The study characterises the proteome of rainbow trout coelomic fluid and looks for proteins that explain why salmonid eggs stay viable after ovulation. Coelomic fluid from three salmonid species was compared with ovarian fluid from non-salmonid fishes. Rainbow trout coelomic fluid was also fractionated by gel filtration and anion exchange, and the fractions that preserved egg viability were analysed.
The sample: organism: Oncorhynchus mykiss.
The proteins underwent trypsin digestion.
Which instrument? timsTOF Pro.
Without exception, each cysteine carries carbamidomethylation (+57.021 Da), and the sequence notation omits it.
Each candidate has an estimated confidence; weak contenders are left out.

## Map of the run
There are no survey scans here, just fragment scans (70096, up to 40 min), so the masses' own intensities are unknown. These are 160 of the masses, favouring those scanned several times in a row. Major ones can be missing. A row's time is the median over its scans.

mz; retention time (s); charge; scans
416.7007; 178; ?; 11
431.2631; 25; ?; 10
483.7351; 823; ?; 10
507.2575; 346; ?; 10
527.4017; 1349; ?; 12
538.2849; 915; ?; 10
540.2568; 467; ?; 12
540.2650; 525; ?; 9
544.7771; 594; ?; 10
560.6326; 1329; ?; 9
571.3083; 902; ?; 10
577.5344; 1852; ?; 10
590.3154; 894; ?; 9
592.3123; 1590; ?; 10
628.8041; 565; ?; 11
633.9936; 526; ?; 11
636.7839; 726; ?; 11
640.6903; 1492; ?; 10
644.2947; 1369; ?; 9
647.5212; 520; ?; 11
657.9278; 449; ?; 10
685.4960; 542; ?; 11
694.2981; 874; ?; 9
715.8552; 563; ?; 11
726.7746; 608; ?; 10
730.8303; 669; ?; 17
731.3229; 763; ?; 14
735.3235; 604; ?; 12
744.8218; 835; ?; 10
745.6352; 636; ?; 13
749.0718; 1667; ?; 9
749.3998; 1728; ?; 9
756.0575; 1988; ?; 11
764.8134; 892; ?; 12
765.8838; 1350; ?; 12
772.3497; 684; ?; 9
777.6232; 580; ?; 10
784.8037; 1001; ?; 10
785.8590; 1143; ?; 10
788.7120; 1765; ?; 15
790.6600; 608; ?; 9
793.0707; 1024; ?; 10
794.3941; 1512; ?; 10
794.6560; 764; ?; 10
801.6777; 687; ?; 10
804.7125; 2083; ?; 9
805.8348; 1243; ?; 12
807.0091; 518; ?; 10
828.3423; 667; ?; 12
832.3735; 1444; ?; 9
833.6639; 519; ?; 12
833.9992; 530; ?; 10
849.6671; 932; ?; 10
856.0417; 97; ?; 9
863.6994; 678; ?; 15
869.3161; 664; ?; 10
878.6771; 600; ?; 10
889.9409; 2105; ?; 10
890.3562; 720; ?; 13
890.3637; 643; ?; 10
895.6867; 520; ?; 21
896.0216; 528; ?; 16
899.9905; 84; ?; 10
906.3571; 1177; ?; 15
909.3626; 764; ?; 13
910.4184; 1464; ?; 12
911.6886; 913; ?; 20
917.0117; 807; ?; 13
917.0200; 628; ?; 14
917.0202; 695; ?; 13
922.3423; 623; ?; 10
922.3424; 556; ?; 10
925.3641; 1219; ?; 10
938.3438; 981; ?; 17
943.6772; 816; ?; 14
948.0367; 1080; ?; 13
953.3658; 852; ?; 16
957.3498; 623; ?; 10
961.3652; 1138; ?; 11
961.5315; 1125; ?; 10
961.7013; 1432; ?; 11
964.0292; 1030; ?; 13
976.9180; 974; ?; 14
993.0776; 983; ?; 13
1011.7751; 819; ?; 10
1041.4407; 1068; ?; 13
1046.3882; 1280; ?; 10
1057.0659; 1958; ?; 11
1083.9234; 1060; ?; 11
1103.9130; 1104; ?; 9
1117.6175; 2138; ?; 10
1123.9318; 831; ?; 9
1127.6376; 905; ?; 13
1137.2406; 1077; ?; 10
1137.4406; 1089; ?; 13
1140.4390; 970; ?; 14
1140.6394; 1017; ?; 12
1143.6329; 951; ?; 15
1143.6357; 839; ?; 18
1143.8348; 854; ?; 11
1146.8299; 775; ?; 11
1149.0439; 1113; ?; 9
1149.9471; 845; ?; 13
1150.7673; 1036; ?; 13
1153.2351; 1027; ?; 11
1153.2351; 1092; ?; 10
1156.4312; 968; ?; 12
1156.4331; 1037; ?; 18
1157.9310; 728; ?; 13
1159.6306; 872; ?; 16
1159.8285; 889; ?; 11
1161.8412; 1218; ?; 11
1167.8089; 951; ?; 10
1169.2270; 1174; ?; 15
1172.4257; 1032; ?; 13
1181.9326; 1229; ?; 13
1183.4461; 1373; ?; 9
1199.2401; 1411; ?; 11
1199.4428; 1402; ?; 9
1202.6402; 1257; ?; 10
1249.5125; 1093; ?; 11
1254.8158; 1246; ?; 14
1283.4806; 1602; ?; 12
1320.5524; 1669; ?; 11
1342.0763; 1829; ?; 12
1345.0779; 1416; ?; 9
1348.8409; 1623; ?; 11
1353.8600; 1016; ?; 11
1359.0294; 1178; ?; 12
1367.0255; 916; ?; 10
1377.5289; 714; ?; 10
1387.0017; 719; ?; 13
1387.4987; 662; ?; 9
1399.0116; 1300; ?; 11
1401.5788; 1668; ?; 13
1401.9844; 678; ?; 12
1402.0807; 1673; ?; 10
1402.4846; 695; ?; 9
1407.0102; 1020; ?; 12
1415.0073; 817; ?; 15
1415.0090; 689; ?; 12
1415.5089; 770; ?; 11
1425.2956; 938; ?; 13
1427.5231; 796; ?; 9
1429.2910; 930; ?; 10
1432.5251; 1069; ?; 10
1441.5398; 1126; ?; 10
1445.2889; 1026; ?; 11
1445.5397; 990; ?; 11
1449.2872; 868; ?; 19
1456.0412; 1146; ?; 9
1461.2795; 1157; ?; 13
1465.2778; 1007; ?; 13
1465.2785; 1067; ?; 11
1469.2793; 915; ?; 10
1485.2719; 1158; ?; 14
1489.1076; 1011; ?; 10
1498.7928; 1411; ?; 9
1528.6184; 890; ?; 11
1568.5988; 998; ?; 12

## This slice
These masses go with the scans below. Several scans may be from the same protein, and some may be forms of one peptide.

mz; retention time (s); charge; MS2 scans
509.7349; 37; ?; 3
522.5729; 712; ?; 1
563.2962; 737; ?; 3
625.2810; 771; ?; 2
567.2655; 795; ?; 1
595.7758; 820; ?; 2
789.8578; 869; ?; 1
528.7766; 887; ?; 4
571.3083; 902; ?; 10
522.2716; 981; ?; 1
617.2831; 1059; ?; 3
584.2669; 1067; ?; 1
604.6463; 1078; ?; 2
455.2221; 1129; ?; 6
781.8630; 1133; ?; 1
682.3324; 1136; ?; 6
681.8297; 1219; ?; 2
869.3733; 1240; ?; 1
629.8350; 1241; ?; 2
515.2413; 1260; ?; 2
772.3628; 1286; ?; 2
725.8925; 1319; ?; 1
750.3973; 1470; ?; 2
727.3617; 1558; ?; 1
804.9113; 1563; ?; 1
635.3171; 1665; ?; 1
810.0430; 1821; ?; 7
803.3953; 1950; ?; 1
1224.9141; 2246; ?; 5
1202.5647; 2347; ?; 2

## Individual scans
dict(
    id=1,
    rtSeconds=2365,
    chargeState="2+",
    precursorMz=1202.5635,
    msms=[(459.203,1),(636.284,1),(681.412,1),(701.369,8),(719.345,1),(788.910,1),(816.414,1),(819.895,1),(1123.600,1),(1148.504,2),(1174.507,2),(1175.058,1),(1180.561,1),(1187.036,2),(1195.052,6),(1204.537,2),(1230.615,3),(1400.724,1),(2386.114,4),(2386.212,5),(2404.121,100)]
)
Proposed peptide: CQGIEMDAVAVTEEGIPYFFK
Certainty: 0.60
Alternatives: none of these - 0.40
Matched peaks: 701.369 = y5, 1230.615 = y10, 1400.724 = y12, 459.203 = b4, 1174.507 = b11, 2404.121 = precursor

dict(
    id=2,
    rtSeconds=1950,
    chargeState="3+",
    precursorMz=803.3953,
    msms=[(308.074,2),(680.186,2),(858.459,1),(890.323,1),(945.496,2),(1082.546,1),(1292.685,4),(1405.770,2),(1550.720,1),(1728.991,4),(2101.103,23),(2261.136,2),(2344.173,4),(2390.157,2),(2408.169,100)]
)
Proposed peptide: M(ox)CPDCPILLPLHSPEGLESVK
Certainty: 0.90
Matched peaks: 858.459 = y8, 945.496 = y9, 1082.546 = y10, 1292.685 = y12, 1405.770 = y13, 1728.991 = y16, 2101.103 = y19, 2261.136 = y20, 308.074 = b2, 680.186 = b5, 890.323 = b7, 1550.720 = b13, 2408.169 = precursor

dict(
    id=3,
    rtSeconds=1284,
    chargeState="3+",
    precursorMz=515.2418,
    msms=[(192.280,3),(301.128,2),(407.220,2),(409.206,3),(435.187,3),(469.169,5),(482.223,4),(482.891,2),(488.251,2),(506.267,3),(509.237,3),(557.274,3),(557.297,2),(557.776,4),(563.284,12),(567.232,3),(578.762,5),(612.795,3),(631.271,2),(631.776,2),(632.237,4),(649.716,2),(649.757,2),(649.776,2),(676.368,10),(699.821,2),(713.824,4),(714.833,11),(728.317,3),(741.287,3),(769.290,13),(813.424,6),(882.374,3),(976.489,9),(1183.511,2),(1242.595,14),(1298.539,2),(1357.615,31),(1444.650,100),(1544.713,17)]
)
Proposed peptide: VSDEHYHLGPFDK
Certainty: 0.99
Matched peaks: 409.206 = y3, 506.267 = y4, 563.284 = y5, 676.368 = y6, 813.424 = y7, 407.220 = y7++, 976.489 = y8, 557.274 = y9++, 1242.595 = y10, 1357.615 = y11, 1444.650 = y12, 488.251 = y4-H2O, 612.795 = y10-H2O++, 713.824 = y12-H2O++, 482.223 = b8-H2O++, 509.237 = precursor-H2O+++, 301.128 = internal-HY, 469.169 = internal-SDEH, 567.232 = internal-EHYH

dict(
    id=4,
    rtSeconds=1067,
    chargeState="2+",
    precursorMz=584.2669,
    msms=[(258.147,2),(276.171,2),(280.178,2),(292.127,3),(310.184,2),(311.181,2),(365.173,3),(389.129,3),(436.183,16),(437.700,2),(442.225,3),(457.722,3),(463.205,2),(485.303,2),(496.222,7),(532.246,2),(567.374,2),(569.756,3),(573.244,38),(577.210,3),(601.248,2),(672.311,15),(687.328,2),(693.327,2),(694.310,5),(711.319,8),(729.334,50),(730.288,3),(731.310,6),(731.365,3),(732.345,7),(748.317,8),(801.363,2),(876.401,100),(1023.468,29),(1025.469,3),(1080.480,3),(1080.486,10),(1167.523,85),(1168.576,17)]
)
Proposed peptide: SGFFGVHCEK
Certainty: 0.99
Matched peaks: 436.183 = y3, 573.244 = y4, 672.311 = y5, 729.334 = y6, 365.173 = y6++, 876.401 = y7, 1023.468 = y8, 1080.486 = y9, 292.127 = b3, 496.222 = b5, 732.345 = b7, 258.147 = y2-H2O, 711.319 = y6-H2O, 1167.523 = precursor

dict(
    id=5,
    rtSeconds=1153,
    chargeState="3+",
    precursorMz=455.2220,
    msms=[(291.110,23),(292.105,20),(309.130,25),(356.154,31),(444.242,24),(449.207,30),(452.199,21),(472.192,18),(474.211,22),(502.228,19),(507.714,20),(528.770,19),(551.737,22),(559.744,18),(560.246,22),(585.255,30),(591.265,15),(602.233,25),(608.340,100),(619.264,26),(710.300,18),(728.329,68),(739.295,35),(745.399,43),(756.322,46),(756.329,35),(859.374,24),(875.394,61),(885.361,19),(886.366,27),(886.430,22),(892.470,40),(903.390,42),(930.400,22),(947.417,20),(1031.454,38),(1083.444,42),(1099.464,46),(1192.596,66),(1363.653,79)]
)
Proposed peptide: GNHYFHFQSVK
Certainty: 0.99
Matched peaks: 608.340 = y5, 745.399 = y6, 892.470 = y7, 1192.596 = y9, 309.130 = b3, 472.192 = b4, 619.264 = b5, 756.322 = b6, 903.390 = b7, 452.199 = b7++, 1031.454 = b8, 559.744 = b9++, 444.242 = y4-NH3, 292.105 = b3-NH3, 602.233 = b5-NH3, 739.295 = b6-NH3, 886.366 = b7-NH3, 507.714 = b8-NH3++, 591.265 = a5, 728.329 = a6, 875.394 = a7, 1363.653 = precursor, 585.255 = internal-HYFH, 560.246 = b9++ M+1

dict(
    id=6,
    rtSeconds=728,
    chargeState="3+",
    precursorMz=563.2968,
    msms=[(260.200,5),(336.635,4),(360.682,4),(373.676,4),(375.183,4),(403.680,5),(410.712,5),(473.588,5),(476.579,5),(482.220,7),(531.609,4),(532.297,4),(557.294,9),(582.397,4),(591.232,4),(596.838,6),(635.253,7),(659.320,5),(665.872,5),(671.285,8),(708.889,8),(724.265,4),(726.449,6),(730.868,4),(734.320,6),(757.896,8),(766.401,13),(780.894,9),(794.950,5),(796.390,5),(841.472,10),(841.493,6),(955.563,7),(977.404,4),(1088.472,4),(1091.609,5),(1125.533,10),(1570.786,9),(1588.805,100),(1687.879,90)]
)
Proposed peptide: VGDSHTHLDGSPKPLK
Certainty: 0.99
Matched peaks: 260.200 = y2, 582.397 = y5, 726.449 = y7, 841.472 = y8, 1091.609 = y10, 596.838 = y11++, 708.889 = y13++, 766.401 = y14++, 1588.805 = y15, 734.320 = b7, 757.896 = y14-NH3++, 1570.786 = y15-H2O, 1088.472 = b11-H2O, 557.294 = precursor-H2O+++, 1687.879 = precursor

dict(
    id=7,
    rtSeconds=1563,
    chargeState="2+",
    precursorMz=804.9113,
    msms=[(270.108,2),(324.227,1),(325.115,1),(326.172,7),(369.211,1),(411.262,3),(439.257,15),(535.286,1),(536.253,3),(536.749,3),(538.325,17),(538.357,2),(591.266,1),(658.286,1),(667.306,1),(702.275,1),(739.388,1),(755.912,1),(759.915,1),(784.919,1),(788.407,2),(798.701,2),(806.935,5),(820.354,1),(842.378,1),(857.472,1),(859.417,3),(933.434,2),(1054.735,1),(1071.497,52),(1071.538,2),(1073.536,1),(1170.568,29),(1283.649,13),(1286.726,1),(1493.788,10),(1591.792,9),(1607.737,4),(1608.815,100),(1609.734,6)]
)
Proposed peptide: DPLLPPSWTLGPCR
Certainty: 0.90
Matched peaks: 1073.536 = y9, 1170.568 = y10, 1283.649 = y11, 1493.788 = y13, 326.172 = b3, 439.257 = b4, 411.262 = a4, 1608.815 = precursor, 324.227 = internal-PLL, 369.211 = internal-TLGP

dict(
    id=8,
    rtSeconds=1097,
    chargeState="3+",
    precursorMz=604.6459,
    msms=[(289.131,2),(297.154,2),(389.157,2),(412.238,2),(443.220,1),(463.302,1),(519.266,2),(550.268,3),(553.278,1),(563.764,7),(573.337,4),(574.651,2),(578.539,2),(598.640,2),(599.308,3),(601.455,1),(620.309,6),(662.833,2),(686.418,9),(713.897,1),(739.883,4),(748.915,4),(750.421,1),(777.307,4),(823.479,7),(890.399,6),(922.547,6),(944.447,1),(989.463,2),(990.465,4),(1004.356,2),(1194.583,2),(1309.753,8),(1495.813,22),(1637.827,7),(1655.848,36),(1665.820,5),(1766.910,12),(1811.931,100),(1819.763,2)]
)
Proposed peptide: CIAGTCNIVHIGANRR
Certainty: 0.90
Matched peaks: 573.337 = y5, 686.418 = y6, 823.479 = y7, 412.238 = y7++, 922.547 = y8, 777.307 = b7, 890.399 = b8, 989.463 = b9, 563.764 = b10++, 620.309 = b11++, 1637.827 = b15, 598.640 = precursor-H2O+++, 1811.931 = precursor

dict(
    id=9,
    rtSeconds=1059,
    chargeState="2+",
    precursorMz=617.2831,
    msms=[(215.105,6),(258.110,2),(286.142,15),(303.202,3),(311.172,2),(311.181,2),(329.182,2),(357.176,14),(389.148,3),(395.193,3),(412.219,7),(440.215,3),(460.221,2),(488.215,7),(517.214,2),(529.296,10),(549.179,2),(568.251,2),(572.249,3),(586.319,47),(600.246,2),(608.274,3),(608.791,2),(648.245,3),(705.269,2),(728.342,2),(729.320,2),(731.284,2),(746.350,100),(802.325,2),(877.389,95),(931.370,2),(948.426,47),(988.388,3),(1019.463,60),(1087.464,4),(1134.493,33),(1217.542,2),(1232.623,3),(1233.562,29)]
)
Proposed peptide: VDAAMCGPEGVK
Certainty: 0.99
Matched peaks: 303.202 = y3, 529.296 = y5, 586.319 = y6, 746.350 = y7, 877.389 = y8, 948.426 = y9, 1019.463 = y10, 1134.493 = y11, 215.105 = b2, 286.142 = b3, 357.176 = b4, 488.215 = b5, 648.245 = b6, 705.269 = b7, 802.325 = b8, 931.370 = b9, 988.388 = b10, 1087.464 = b11, 728.342 = y7-H2O, 729.320 = y7-NH3, 329.182 = a4, 460.221 = a5, 608.274 = precursor-H2O++, 1233.562 = precursor, 258.110 = internal-DAA, 389.148 = internal-DAAM

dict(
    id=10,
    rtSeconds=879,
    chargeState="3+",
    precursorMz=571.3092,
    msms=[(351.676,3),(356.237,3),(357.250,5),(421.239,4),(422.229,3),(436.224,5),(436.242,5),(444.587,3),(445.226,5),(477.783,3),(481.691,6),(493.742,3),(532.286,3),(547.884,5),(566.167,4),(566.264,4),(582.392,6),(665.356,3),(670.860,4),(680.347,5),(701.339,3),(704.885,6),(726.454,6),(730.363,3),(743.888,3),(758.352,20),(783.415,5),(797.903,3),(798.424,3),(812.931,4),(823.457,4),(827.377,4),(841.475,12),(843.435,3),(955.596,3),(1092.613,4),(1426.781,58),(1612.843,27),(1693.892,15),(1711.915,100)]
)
Proposed peptide: VGEPHTHLDGSPKPLK
Certainty: 0.99
Matched peaks: 357.250 = y3, 582.392 = y5, 726.454 = y7, 841.475 = y8, 421.239 = y8++, 477.783 = y9++, 665.356 = y12++, 1426.781 = y13, 1612.843 = y15, 758.352 = b7, 436.224 = b8++, 493.742 = b9++, 783.415 = b15++, 823.457 = y8-H2O, 704.885 = y13-H2O++, 798.424 = y15-NH3++, 730.363 = a7, 1711.915 = precursor, 701.339 = internal-PHTHLD

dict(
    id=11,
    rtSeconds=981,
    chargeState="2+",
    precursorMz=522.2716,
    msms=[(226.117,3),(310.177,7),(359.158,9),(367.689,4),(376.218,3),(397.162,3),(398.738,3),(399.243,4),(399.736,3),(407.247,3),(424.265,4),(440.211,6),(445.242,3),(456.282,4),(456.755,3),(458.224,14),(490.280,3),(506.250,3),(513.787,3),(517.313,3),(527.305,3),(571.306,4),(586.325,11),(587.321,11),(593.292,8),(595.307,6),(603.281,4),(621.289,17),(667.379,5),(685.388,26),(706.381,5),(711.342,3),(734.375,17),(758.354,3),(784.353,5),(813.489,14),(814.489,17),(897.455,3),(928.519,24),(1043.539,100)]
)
Proposed peptide: DDKVYIYK
Certainty: 0.99
Matched peaks: 310.177 = y2, 586.325 = y4, 685.388 = y5, 813.489 = y6, 407.247 = y6++, 928.519 = y7, 359.158 = b3, 458.224 = b4, 621.289 = b5, 734.375 = b6, 367.689 = b6++, 398.738 = y6-NH3++, 440.211 = b4-H2O, 603.281 = b5-H2O, 593.292 = a5, 706.381 = a6, 1043.539 = precursor

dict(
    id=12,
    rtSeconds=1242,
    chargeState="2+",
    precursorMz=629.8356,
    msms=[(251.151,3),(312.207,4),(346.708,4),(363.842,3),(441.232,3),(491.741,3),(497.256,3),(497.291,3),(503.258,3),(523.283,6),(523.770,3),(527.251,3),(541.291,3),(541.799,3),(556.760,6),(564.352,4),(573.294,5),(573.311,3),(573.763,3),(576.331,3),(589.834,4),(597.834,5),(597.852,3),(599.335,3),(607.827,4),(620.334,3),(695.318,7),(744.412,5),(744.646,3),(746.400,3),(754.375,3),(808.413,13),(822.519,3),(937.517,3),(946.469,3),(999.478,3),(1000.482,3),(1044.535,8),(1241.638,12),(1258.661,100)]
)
Proposed peptide: ITVHLQM(ox)CIK
Certainty: 0.99
Matched peaks: 695.318 = y5, 808.413 = y6, 1044.535 = y8, 573.294 = y9++, 564.352 = b5, 346.708 = b6++, 999.478 = b8, 744.412 = y6-CH4SO, 597.834 = precursor-CH4SO++, 1258.661 = precursor, 1000.482 = b8 M+1

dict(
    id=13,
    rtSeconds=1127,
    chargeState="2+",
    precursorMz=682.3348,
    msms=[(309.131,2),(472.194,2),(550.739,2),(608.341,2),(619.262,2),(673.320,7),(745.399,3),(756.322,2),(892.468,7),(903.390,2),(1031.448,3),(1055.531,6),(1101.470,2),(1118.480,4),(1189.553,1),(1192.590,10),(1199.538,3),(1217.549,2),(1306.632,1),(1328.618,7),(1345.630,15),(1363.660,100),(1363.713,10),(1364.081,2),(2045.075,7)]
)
The same neutral mass as scan 5, at another charge and at about the same time. Recurring here: scan 5's b5, b6, b7, b8, y5, y6, y7 and y9.
Proposed peptide: GNHYFHFQSVK
Certainty: 0.99
Matched peaks: 608.341 = y5, 745.399 = y6, 892.468 = y7, 1055.531 = y8, 1192.590 = y9, 1306.632 = y10, 309.131 = b3, 472.194 = b4, 619.262 = b5, 756.322 = b6, 903.390 = b7, 1031.448 = b8, 1118.480 = b9, 1217.549 = b10, 550.739 = b9-H2O++, 1199.538 = b10-H2O, 1189.553 = a10, 673.320 = precursor-H2O++, 1363.660 = precursor

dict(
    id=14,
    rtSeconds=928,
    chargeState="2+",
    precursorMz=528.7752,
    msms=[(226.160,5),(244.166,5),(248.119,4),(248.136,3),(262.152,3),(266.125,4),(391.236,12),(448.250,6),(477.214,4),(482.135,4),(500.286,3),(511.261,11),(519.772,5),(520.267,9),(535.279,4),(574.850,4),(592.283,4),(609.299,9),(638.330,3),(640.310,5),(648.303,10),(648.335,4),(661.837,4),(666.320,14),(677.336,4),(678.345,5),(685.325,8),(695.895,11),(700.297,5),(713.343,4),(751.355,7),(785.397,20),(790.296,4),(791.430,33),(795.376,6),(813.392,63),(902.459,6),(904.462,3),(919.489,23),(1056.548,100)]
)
Proposed peptide: HQLETGFPK
Certainty: 0.99
Matched peaks: 244.166 = y2, 391.236 = y3, 678.345 = y6, 791.430 = y7, 919.489 = y8, 266.125 = b2, 609.299 = b5, 666.320 = b6, 813.392 = b7, 902.459 = y8-NH3, 795.376 = b7-H2O, 638.330 = a6, 785.397 = a7, 519.772 = precursor-H2O++, 520.267 = precursor-NH3++, 1056.548 = precursor

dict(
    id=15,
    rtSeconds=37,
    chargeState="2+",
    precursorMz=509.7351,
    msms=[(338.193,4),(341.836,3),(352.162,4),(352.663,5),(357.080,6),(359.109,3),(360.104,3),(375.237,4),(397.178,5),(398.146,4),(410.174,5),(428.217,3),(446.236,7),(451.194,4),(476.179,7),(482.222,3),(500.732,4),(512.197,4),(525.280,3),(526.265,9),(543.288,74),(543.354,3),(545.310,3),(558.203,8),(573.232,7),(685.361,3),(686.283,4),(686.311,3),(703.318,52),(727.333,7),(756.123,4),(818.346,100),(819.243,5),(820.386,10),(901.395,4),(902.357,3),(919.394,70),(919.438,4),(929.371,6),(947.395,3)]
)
Proposed peptide: VTDCPAGGNK
Certainty: 0.99
Matched peaks: 446.236 = y5, 543.288 = y6, 703.318 = y7, 352.162 = y7++, 818.346 = y8, 919.394 = y9, 476.179 = b4, 573.232 = b5, 526.265 = y6-NH3, 451.194 = y9-H2O++, 500.732 = precursor-H2O++

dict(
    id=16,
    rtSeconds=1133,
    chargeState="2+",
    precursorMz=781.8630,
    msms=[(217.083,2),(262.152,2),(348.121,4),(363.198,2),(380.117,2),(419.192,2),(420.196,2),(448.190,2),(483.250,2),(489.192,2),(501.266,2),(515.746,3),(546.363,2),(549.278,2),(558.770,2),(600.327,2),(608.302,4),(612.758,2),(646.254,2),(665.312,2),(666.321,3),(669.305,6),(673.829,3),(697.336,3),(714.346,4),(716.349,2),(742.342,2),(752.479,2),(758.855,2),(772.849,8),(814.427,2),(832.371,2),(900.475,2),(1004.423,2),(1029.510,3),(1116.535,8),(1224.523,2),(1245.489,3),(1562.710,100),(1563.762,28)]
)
Proposed peptide: TDMVSESVDVHTSR
Certainty: 0.99
Matched peaks: 262.152 = y2, 363.198 = y3, 714.346 = y6, 1029.510 = y9, 1116.535 = y10, 558.770 = y10++, 608.302 = y11++, 673.829 = y12++, 217.083 = b2, 348.121 = b3, 697.336 = y6-NH3, 665.312 = y12-NH3++, 772.849 = precursor-H2O++, 1562.710 = precursor

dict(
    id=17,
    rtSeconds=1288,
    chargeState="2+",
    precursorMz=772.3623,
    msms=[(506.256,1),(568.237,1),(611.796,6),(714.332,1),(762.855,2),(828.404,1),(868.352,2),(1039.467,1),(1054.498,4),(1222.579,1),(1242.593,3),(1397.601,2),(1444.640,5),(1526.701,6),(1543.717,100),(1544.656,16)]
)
Same neutral mass as scan 3, at another charge and at about the same time. Shared peaks include that scan's y4, y10 and y12.
Proposed peptide: VSDEHYHLGPFDK
Certainty: 0.90
Matched peaks: 506.256 = y4, 1242.593 = y10, 1444.640 = y12, 568.237 = b5, 868.352 = b7, 1397.601 = b12, 1543.717 = precursor

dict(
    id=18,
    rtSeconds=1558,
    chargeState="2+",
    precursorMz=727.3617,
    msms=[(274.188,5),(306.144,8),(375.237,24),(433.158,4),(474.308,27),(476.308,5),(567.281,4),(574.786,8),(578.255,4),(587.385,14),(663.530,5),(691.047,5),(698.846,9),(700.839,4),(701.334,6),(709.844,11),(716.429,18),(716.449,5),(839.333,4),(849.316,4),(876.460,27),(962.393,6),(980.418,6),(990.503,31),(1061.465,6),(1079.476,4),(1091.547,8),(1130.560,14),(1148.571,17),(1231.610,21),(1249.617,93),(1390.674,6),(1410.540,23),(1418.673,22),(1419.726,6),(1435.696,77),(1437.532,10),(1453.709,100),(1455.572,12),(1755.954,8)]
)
Proposed peptide: GFTGTNCEIVTVR
Certainty: 0.99
Matched peaks: 274.188 = y2, 375.237 = y3, 474.308 = y4, 587.385 = y5, 716.429 = y6, 876.460 = y7, 990.503 = y8, 1091.547 = y9, 1148.571 = y10, 574.786 = y10++, 1249.617 = y11, 698.846 = y12++, 306.144 = b3, 578.255 = b6, 980.418 = b9, 1079.476 = b10, 1130.560 = y10-H2O, 1231.610 = y11-H2O, 849.316 = b8-H2O, 962.393 = b9-H2O, 1061.465 = b10-H2O, 1453.709 = precursor

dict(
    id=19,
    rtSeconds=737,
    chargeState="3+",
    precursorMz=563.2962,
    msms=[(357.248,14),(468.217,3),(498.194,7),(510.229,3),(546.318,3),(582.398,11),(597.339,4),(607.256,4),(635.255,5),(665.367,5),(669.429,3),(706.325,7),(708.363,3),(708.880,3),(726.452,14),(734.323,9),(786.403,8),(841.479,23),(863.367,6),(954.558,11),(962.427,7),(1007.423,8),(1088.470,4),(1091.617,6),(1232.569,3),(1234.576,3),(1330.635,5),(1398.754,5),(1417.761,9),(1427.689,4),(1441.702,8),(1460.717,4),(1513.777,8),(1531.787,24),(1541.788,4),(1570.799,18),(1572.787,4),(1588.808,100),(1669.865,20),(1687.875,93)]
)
Same precursor as scan 6 and at about the same time. Shared peaks include that scan's b7, y5, y7, y8, y10, y13++ and y15.
Proposed peptide: VGDSHTHLDGSPKPLK
Certainty: 0.99
Matched peaks: 357.248 = y3, 582.398 = y5, 669.429 = y6, 726.452 = y7, 841.479 = y8, 954.558 = y9, 1091.617 = y10, 546.318 = y10++, 665.367 = y12++, 708.880 = y13++, 1531.787 = y14, 1588.808 = y15, 734.323 = b7, 962.427 = b9, 510.229 = b10++, 1541.788 = b15, 1398.754 = y13-H2O, 1513.777 = y14-H2O, 1570.799 = y15-H2O, 786.403 = y15-NH3++, 1088.470 = b11-H2O, 706.325 = b14-NH3++, 1687.875 = precursor

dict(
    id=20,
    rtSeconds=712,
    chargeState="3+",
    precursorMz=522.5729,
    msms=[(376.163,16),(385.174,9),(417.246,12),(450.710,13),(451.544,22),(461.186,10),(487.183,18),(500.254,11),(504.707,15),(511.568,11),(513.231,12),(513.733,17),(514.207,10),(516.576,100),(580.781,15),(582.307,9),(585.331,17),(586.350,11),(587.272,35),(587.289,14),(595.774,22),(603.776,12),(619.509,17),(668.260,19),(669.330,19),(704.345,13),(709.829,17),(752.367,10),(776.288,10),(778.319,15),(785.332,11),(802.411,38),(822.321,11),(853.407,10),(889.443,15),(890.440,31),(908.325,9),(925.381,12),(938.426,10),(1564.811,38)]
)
Proposed peptide: CSKFGDTTDHIER
Certainty: 0.90
Matched peaks: 417.246 = y3, 669.330 = y5, 595.774 = y10++, 376.163 = b3, 752.367 = y6-H2O, 853.407 = y7-H2O, 513.231 = y9-H2O++, 513.733 = y9-NH3++, 587.272 = y10-NH3++, 778.319 = b7-H2O, 516.576 = precursor-H2O+++

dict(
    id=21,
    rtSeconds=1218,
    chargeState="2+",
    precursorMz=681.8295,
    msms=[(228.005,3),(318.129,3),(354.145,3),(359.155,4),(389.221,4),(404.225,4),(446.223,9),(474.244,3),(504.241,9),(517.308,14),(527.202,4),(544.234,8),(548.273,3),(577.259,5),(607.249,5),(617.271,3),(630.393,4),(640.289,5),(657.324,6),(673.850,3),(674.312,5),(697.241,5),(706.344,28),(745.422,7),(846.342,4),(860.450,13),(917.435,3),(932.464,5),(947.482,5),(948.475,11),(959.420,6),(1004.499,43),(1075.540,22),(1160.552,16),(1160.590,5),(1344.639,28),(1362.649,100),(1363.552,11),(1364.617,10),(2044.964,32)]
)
Proposed peptide: TGEAGSDDILQTR
Certainty: 0.99
Matched peaks: 404.225 = y3, 517.308 = y4, 630.393 = y5, 745.422 = y6, 860.450 = y7, 947.482 = y8, 474.244 = y8++, 1004.499 = y9, 1075.540 = y10, 359.155 = b4, 846.342 = b9, 959.420 = b10, 1362.649 = precursor

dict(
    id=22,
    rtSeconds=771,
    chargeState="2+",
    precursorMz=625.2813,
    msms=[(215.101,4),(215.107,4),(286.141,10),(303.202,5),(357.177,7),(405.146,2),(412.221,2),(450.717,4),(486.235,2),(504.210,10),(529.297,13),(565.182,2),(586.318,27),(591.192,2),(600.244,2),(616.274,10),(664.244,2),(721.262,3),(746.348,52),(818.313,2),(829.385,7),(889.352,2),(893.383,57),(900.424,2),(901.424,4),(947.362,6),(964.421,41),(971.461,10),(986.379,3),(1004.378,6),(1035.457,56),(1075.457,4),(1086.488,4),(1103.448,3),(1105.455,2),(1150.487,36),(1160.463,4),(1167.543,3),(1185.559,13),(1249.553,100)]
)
Against scan 9, this peptide measures about 16.00 Da heavier. Shared peaks include scan 9's b2, b3, b4, y3, y5, y6 and y7. Shifted by that mass: that scan's b5 to 504.210, b6 to 664.244, b7 to 721.262, b8 to 818.313, b9 to 947.362.
Proposed peptide: VDAAM(ox)CGPEGVK
Certainty: 0.99
Matched peaks: 303.202 = y3, 529.297 = y5, 586.318 = y6, 746.348 = y7, 893.383 = y8, 964.421 = y9, 1035.457 = y10, 1150.487 = y11, 215.101 = b2, 286.141 = b3, 357.177 = b4, 504.210 = b5, 664.244 = b6, 721.262 = b7, 818.313 = b8, 947.362 = b9, 1004.378 = b10, 1103.448 = b11, 829.385 = y8-CH4SO, 900.424 = y9-CH4SO, 971.461 = y10-CH4SO, 1086.488 = y11-CH4SO, 600.244 = b6-CH4SO, 1075.457 = a11, 616.274 = precursor-H2O++, 1249.553 = precursor, 405.146 = internal-DAAM(ox)

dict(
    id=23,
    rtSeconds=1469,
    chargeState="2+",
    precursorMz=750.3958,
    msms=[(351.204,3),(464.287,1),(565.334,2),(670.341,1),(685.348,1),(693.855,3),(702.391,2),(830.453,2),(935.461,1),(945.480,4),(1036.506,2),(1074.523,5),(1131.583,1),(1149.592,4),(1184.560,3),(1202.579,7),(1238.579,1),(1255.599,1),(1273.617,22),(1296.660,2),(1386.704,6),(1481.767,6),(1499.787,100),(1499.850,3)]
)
Proposed peptide: LLAQEDQHTIFGK
Certainty: 0.99
Matched peaks: 351.204 = y3, 464.287 = y4, 565.334 = y5, 702.391 = y6, 830.453 = y7, 945.480 = y8, 1074.523 = y9, 1202.579 = y10, 1273.617 = y11, 1386.704 = y12, 693.855 = y12++, 670.341 = b6, 935.461 = b8, 1036.506 = b9, 1149.592 = b10, 1296.660 = b11, 1184.560 = y10-H2O, 1255.599 = y11-H2O, 685.348 = y12-NH3++, 1131.583 = b10-H2O, 1499.787 = precursor

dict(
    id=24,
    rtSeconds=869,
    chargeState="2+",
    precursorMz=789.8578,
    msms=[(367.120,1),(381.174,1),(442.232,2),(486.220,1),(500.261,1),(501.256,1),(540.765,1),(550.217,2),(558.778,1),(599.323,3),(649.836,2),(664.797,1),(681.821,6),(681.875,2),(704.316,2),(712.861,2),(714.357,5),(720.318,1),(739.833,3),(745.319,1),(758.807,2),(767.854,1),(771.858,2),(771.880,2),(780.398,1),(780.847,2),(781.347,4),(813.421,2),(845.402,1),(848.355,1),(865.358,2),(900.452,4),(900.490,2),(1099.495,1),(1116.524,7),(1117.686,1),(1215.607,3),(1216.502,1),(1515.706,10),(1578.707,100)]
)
Relative to scan 16, this peptide measures about 15.99 Da heavier. Recurring here: that scan's y6, y10 and y10++. Shifted by that mass, divided by the ion's charge: scan 16's y12++ to 681.821.
Proposed peptide: TDM(ox)VSESVDVHTSR
Certainty: 0.99
Matched peaks: 500.261 = y4, 599.323 = y5, 714.357 = y6, 813.421 = y7, 900.452 = y8, 1116.524 = y10, 558.778 = y10++, 1215.607 = y11, 681.821 = y12++, 550.217 = b5, 865.358 = b8, 1216.502 = b11, 1099.495 = y10-NH3, 486.220 = b5-CH4SO, 780.847 = precursor-H2O++, 781.347 = precursor-NH3++, 1578.707 = precursor

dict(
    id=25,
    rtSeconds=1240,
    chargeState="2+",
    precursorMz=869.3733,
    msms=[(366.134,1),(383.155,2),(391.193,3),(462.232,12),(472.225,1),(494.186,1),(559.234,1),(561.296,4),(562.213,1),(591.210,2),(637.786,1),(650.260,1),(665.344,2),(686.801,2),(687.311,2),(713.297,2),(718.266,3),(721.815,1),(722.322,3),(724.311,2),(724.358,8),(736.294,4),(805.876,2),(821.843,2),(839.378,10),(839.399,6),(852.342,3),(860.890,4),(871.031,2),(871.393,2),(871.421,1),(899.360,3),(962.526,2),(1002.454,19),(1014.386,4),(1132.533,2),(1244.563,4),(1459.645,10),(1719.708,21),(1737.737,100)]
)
Proposed peptide: YDSQNQYDYVASER
Certainty: 0.99
Matched peaks: 391.193 = y3, 462.232 = y4, 561.296 = y5, 724.358 = y6, 839.399 = y7, 1002.454 = y8, 1244.563 = y10, 686.801 = y11++, 1459.645 = y12, 366.134 = b3, 494.186 = b4, 736.294 = b6, 899.360 = b7, 1014.386 = b8, 721.815 = y12-NH3++, 591.210 = b5-NH3, 718.266 = b6-H2O, 1737.737 = precursor

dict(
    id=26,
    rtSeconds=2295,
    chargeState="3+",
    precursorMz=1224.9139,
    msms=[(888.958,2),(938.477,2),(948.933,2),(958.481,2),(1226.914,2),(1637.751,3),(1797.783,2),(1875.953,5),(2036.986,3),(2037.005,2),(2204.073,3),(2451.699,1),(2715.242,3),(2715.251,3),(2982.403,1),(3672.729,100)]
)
Proposed peptide: DISEVFPGIPDHLDAAVVCPAPDCEEDAVIFFK
Certainty: 0.60
Alternatives: none of these - 0.40
Matched peaks: 1637.751 = y14, 1797.783 = y15, 948.933 = y16++, 2715.242 = y24, 2982.403 = y27, 958.481 = b9, 1875.953 = b18, 938.477 = b18++, 2204.073 = b21, 3672.729 = precursor

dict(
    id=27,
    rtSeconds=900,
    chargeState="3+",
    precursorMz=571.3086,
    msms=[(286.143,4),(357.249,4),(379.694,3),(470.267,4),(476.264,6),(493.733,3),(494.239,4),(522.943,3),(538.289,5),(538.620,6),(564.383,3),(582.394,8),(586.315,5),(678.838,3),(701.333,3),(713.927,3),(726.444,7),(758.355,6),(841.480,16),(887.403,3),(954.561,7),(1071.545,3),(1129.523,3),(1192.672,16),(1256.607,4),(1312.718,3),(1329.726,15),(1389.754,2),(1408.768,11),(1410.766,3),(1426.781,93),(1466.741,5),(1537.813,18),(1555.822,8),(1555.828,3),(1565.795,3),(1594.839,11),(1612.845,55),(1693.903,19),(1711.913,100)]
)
Same precursor as scan 10 and at about the same time. The peaks in common include scan 10's b7, b9++, y3, y5, y7, y8, y13 and y15.
Proposed peptide: VGEPHTHLDGSPKPLK
Certainty: 0.99
Matched peaks: 357.249 = y3, 582.394 = y5, 726.444 = y7, 841.480 = y8, 954.561 = y9, 1192.672 = y11, 1329.726 = y12, 1426.781 = y13, 476.264 = y13+++, 1555.822 = y14, 1612.845 = y15, 538.289 = y15+++, 286.143 = b3, 758.355 = b7, 493.733 = b9++, 1565.795 = b15, 1312.718 = y12-NH3, 1408.768 = y13-H2O, 1537.813 = y14-H2O, 1594.839 = y15-H2O, 1711.913 = precursor, 701.333 = internal-PHTHLD, 538.620 = y15+++ M+1

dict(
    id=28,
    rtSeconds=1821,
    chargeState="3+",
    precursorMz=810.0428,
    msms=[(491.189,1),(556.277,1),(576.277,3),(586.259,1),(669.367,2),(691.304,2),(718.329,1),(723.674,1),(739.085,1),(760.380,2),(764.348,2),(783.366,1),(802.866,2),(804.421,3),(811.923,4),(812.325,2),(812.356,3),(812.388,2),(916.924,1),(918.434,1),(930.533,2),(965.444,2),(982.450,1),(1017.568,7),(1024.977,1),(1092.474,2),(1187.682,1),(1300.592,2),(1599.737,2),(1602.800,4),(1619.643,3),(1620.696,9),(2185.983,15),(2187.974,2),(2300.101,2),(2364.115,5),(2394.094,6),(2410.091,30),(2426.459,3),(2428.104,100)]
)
Proposed peptide: ELHSEVDATFSYENHLYM(ox)VK
Certainty: 0.90
Matched peaks: 556.277 = y4, 669.367 = y5, 916.924 = y15++, 1024.977 = y17++, 2185.983 = y18, 982.450 = b9, 2428.104 = precursor

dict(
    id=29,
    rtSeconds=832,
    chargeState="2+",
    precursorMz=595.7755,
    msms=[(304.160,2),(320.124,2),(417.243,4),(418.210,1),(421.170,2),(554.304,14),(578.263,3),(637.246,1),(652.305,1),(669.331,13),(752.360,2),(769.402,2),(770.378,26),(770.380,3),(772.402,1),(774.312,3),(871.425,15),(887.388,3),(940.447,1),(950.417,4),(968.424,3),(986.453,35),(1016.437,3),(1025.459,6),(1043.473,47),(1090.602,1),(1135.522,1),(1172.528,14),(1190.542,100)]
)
Proposed peptide: FGDTTDHIER
Certainty: 0.99
Matched peaks: 304.160 = y2, 417.243 = y3, 554.304 = y4, 669.331 = y5, 770.380 = y6, 871.425 = y7, 986.453 = y8, 1043.473 = y9, 320.124 = b3, 421.170 = b4, 637.246 = b6, 887.388 = b8, 1016.437 = b9, 652.305 = y5-NH3, 752.360 = y6-H2O, 1025.459 = y9-H2O, 1190.542 = precursor

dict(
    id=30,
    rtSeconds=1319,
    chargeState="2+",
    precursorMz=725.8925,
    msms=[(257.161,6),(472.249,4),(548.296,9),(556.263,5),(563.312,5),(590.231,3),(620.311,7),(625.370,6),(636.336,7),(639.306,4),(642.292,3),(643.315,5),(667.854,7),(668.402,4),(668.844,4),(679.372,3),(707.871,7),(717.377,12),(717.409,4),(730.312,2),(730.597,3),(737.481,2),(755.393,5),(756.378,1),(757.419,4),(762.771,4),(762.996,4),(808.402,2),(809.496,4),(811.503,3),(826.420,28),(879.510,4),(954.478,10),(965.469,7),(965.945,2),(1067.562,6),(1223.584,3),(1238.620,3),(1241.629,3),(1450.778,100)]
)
Proposed peptide: VLGNIQALSDHQR
Certainty: 0.99
Matched peaks: 642.292 = y5, 755.393 = y6, 826.420 = y7, 954.478 = y8, 1067.562 = y9, 1238.620 = y11, 625.370 = b6, 809.496 = b8, 808.402 = y7-H2O, 667.854 = y12-NH3++, 679.372 = b7-NH3, 879.510 = b9-NH3, 717.377 = precursor-NH3++, 1450.778 = precursor

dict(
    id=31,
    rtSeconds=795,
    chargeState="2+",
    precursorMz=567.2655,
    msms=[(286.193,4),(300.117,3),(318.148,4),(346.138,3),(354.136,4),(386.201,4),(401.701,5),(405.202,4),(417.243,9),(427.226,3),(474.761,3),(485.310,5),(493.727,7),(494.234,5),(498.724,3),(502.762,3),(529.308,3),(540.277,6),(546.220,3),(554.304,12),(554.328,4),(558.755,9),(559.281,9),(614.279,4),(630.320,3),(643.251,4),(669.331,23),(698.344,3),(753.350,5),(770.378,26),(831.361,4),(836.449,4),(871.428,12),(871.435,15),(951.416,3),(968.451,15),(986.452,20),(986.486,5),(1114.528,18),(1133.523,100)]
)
Proposed peptide: FDTTDHIER
Certainty: 0.99
Matched peaks: 417.243 = y3, 554.304 = y4, 669.331 = y5, 770.378 = y6, 871.428 = y7, 986.452 = y8, 493.727 = y8++, 753.350 = y6-NH3, 968.451 = y8-H2O, 346.138 = b3-H2O, 558.755 = precursor-NH3++, 1133.523 = precursor

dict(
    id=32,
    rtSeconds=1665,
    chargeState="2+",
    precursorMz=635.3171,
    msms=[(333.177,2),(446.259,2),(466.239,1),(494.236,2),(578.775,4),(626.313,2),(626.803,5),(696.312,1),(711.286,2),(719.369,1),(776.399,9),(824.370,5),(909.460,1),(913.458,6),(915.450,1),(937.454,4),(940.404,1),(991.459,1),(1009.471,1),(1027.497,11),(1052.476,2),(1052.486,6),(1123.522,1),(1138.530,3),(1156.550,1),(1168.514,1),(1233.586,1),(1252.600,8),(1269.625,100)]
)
Proposed peptide: YSSRGCLLADK
Certainty: 0.99
Matched peaks: 333.177 = y3, 446.259 = y4, 719.369 = y6, 776.399 = y7, 494.236 = b4, 711.286 = b6, 824.370 = b7, 937.454 = b8, 1123.522 = b10, 991.459 = b9-NH3, 466.239 = a4, 909.460 = a8, 626.313 = precursor-H2O++, 626.803 = precursor-NH3++, 1269.625 = precursor

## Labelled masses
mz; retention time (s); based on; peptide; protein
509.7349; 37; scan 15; VTDCPAGGNK; Cystatin kininogen-type domain-containing protein (A0A8C7VVB9)
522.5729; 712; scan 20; CSKFGDTTDHIER; hpxa
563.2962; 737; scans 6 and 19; VGDSHTHLDGSPKPLK; a variant or close relative of hpxa
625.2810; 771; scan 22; VDAAM(ox)CGPEGVK; hpxa
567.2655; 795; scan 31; FDTTDHIER; a variant or close relative of hpxa
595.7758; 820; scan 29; FGDTTDHIER; hpxa
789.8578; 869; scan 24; TDM(ox)VSESVDVHTSR; si:ch211-183d21.1
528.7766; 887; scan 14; HQLETGFPK; hpxa
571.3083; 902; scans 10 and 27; VGEPHTHLDGSPKPLK; hpxa
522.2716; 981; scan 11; DDKVYIYK; hpxa
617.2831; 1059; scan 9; VDAAMCGPEGVK; hpxa
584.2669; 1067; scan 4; SGFFGVHCEK; Protein Z, vitamin K-dependent plasma glycoprotein a (A0A8C7T3B6)
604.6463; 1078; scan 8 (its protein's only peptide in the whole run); CIAGTCNIVHIGANRR; kdm5c (rests on one peptide)
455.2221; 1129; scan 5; GNHYFHFQSVK; hpxa
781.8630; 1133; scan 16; TDMVSESVDVHTSR; si:ch211-183d21.1
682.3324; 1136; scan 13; GNHYFHFQSVK; hpxa
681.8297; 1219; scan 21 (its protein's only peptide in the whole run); TGEAGSDDILQTR; Ubiquitin-like-conjugating enzyme ATG3 (A0A8C7NZ14) (rests on one peptide)
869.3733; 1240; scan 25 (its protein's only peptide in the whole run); YDSQNQYDYVASER; dnase1l1 (rests on one peptide)
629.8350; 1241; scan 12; ITVHLQM(ox)CIK; Catechol-O-methyltransferase domain containing 1 (A0A8C7RX56)
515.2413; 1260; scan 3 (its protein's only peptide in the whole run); VSDEHYHLGPFDK; C1q domain-containing protein (A0A060WRX4) (rests on one peptide)
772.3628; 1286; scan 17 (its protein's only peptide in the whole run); VSDEHYHLGPFDK; C1q domain-containing protein (A0A060WRX4) (rests on one peptide)
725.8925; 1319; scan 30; VLGNIQALSDHQR; a variant or close relative of si:ch211-183d21.1
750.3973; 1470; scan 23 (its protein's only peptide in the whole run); LLAQEDQHTIFGK; Apolipoprotein M (A0A8C7W580) (rests on one peptide)
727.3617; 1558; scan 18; GFTGTNCEIVTVR; Coagulation factor IX (A0A8C7UG04)
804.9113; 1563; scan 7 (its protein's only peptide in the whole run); DPLLPPSWTLGPCR; Zinc finger CCCH-type containing 12A (A0A8D0AMQ1) (rests on one peptide)
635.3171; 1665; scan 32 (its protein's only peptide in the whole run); YSSRGCLLADK; Myosin IHb (A0A8C2CIH7) (rests on one peptide)
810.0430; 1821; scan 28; ELHSEVDATFSYENHLYM(ox)VK; hpxa
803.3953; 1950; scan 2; M(ox)CPDCPILLPLHSPEGLESVK; Cystatin fetuin-A-type domain-containing protein (A0A8L0DVF1)
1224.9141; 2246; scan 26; DISEVFPGIPDHLDAAVVCPAPDCEEDAVIFFK (uncertain); hpxa, if the peptide is right
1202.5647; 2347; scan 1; CQGIEMDAVAVTEEGIPYFFK (uncertain); hpxa, if the peptide is right

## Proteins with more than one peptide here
- Scans 5, 6, 9, 10, 11, 13, 14, 19, 20, 22, 27, 28, 29 and 31: 10 peptides of Hemopexin (hpxa, A0A8C7LH87, Oncorhynchus mykiss) or of its close relatives. Scans 1 and 26 may belong here too.
- Scans 16, 24 and 30: 2 peptides of Si:ch211-183d21.1 (si:ch211-183d21.1, A0A8C7NQC9, Oncorhynchus mykiss) or of its close relatives.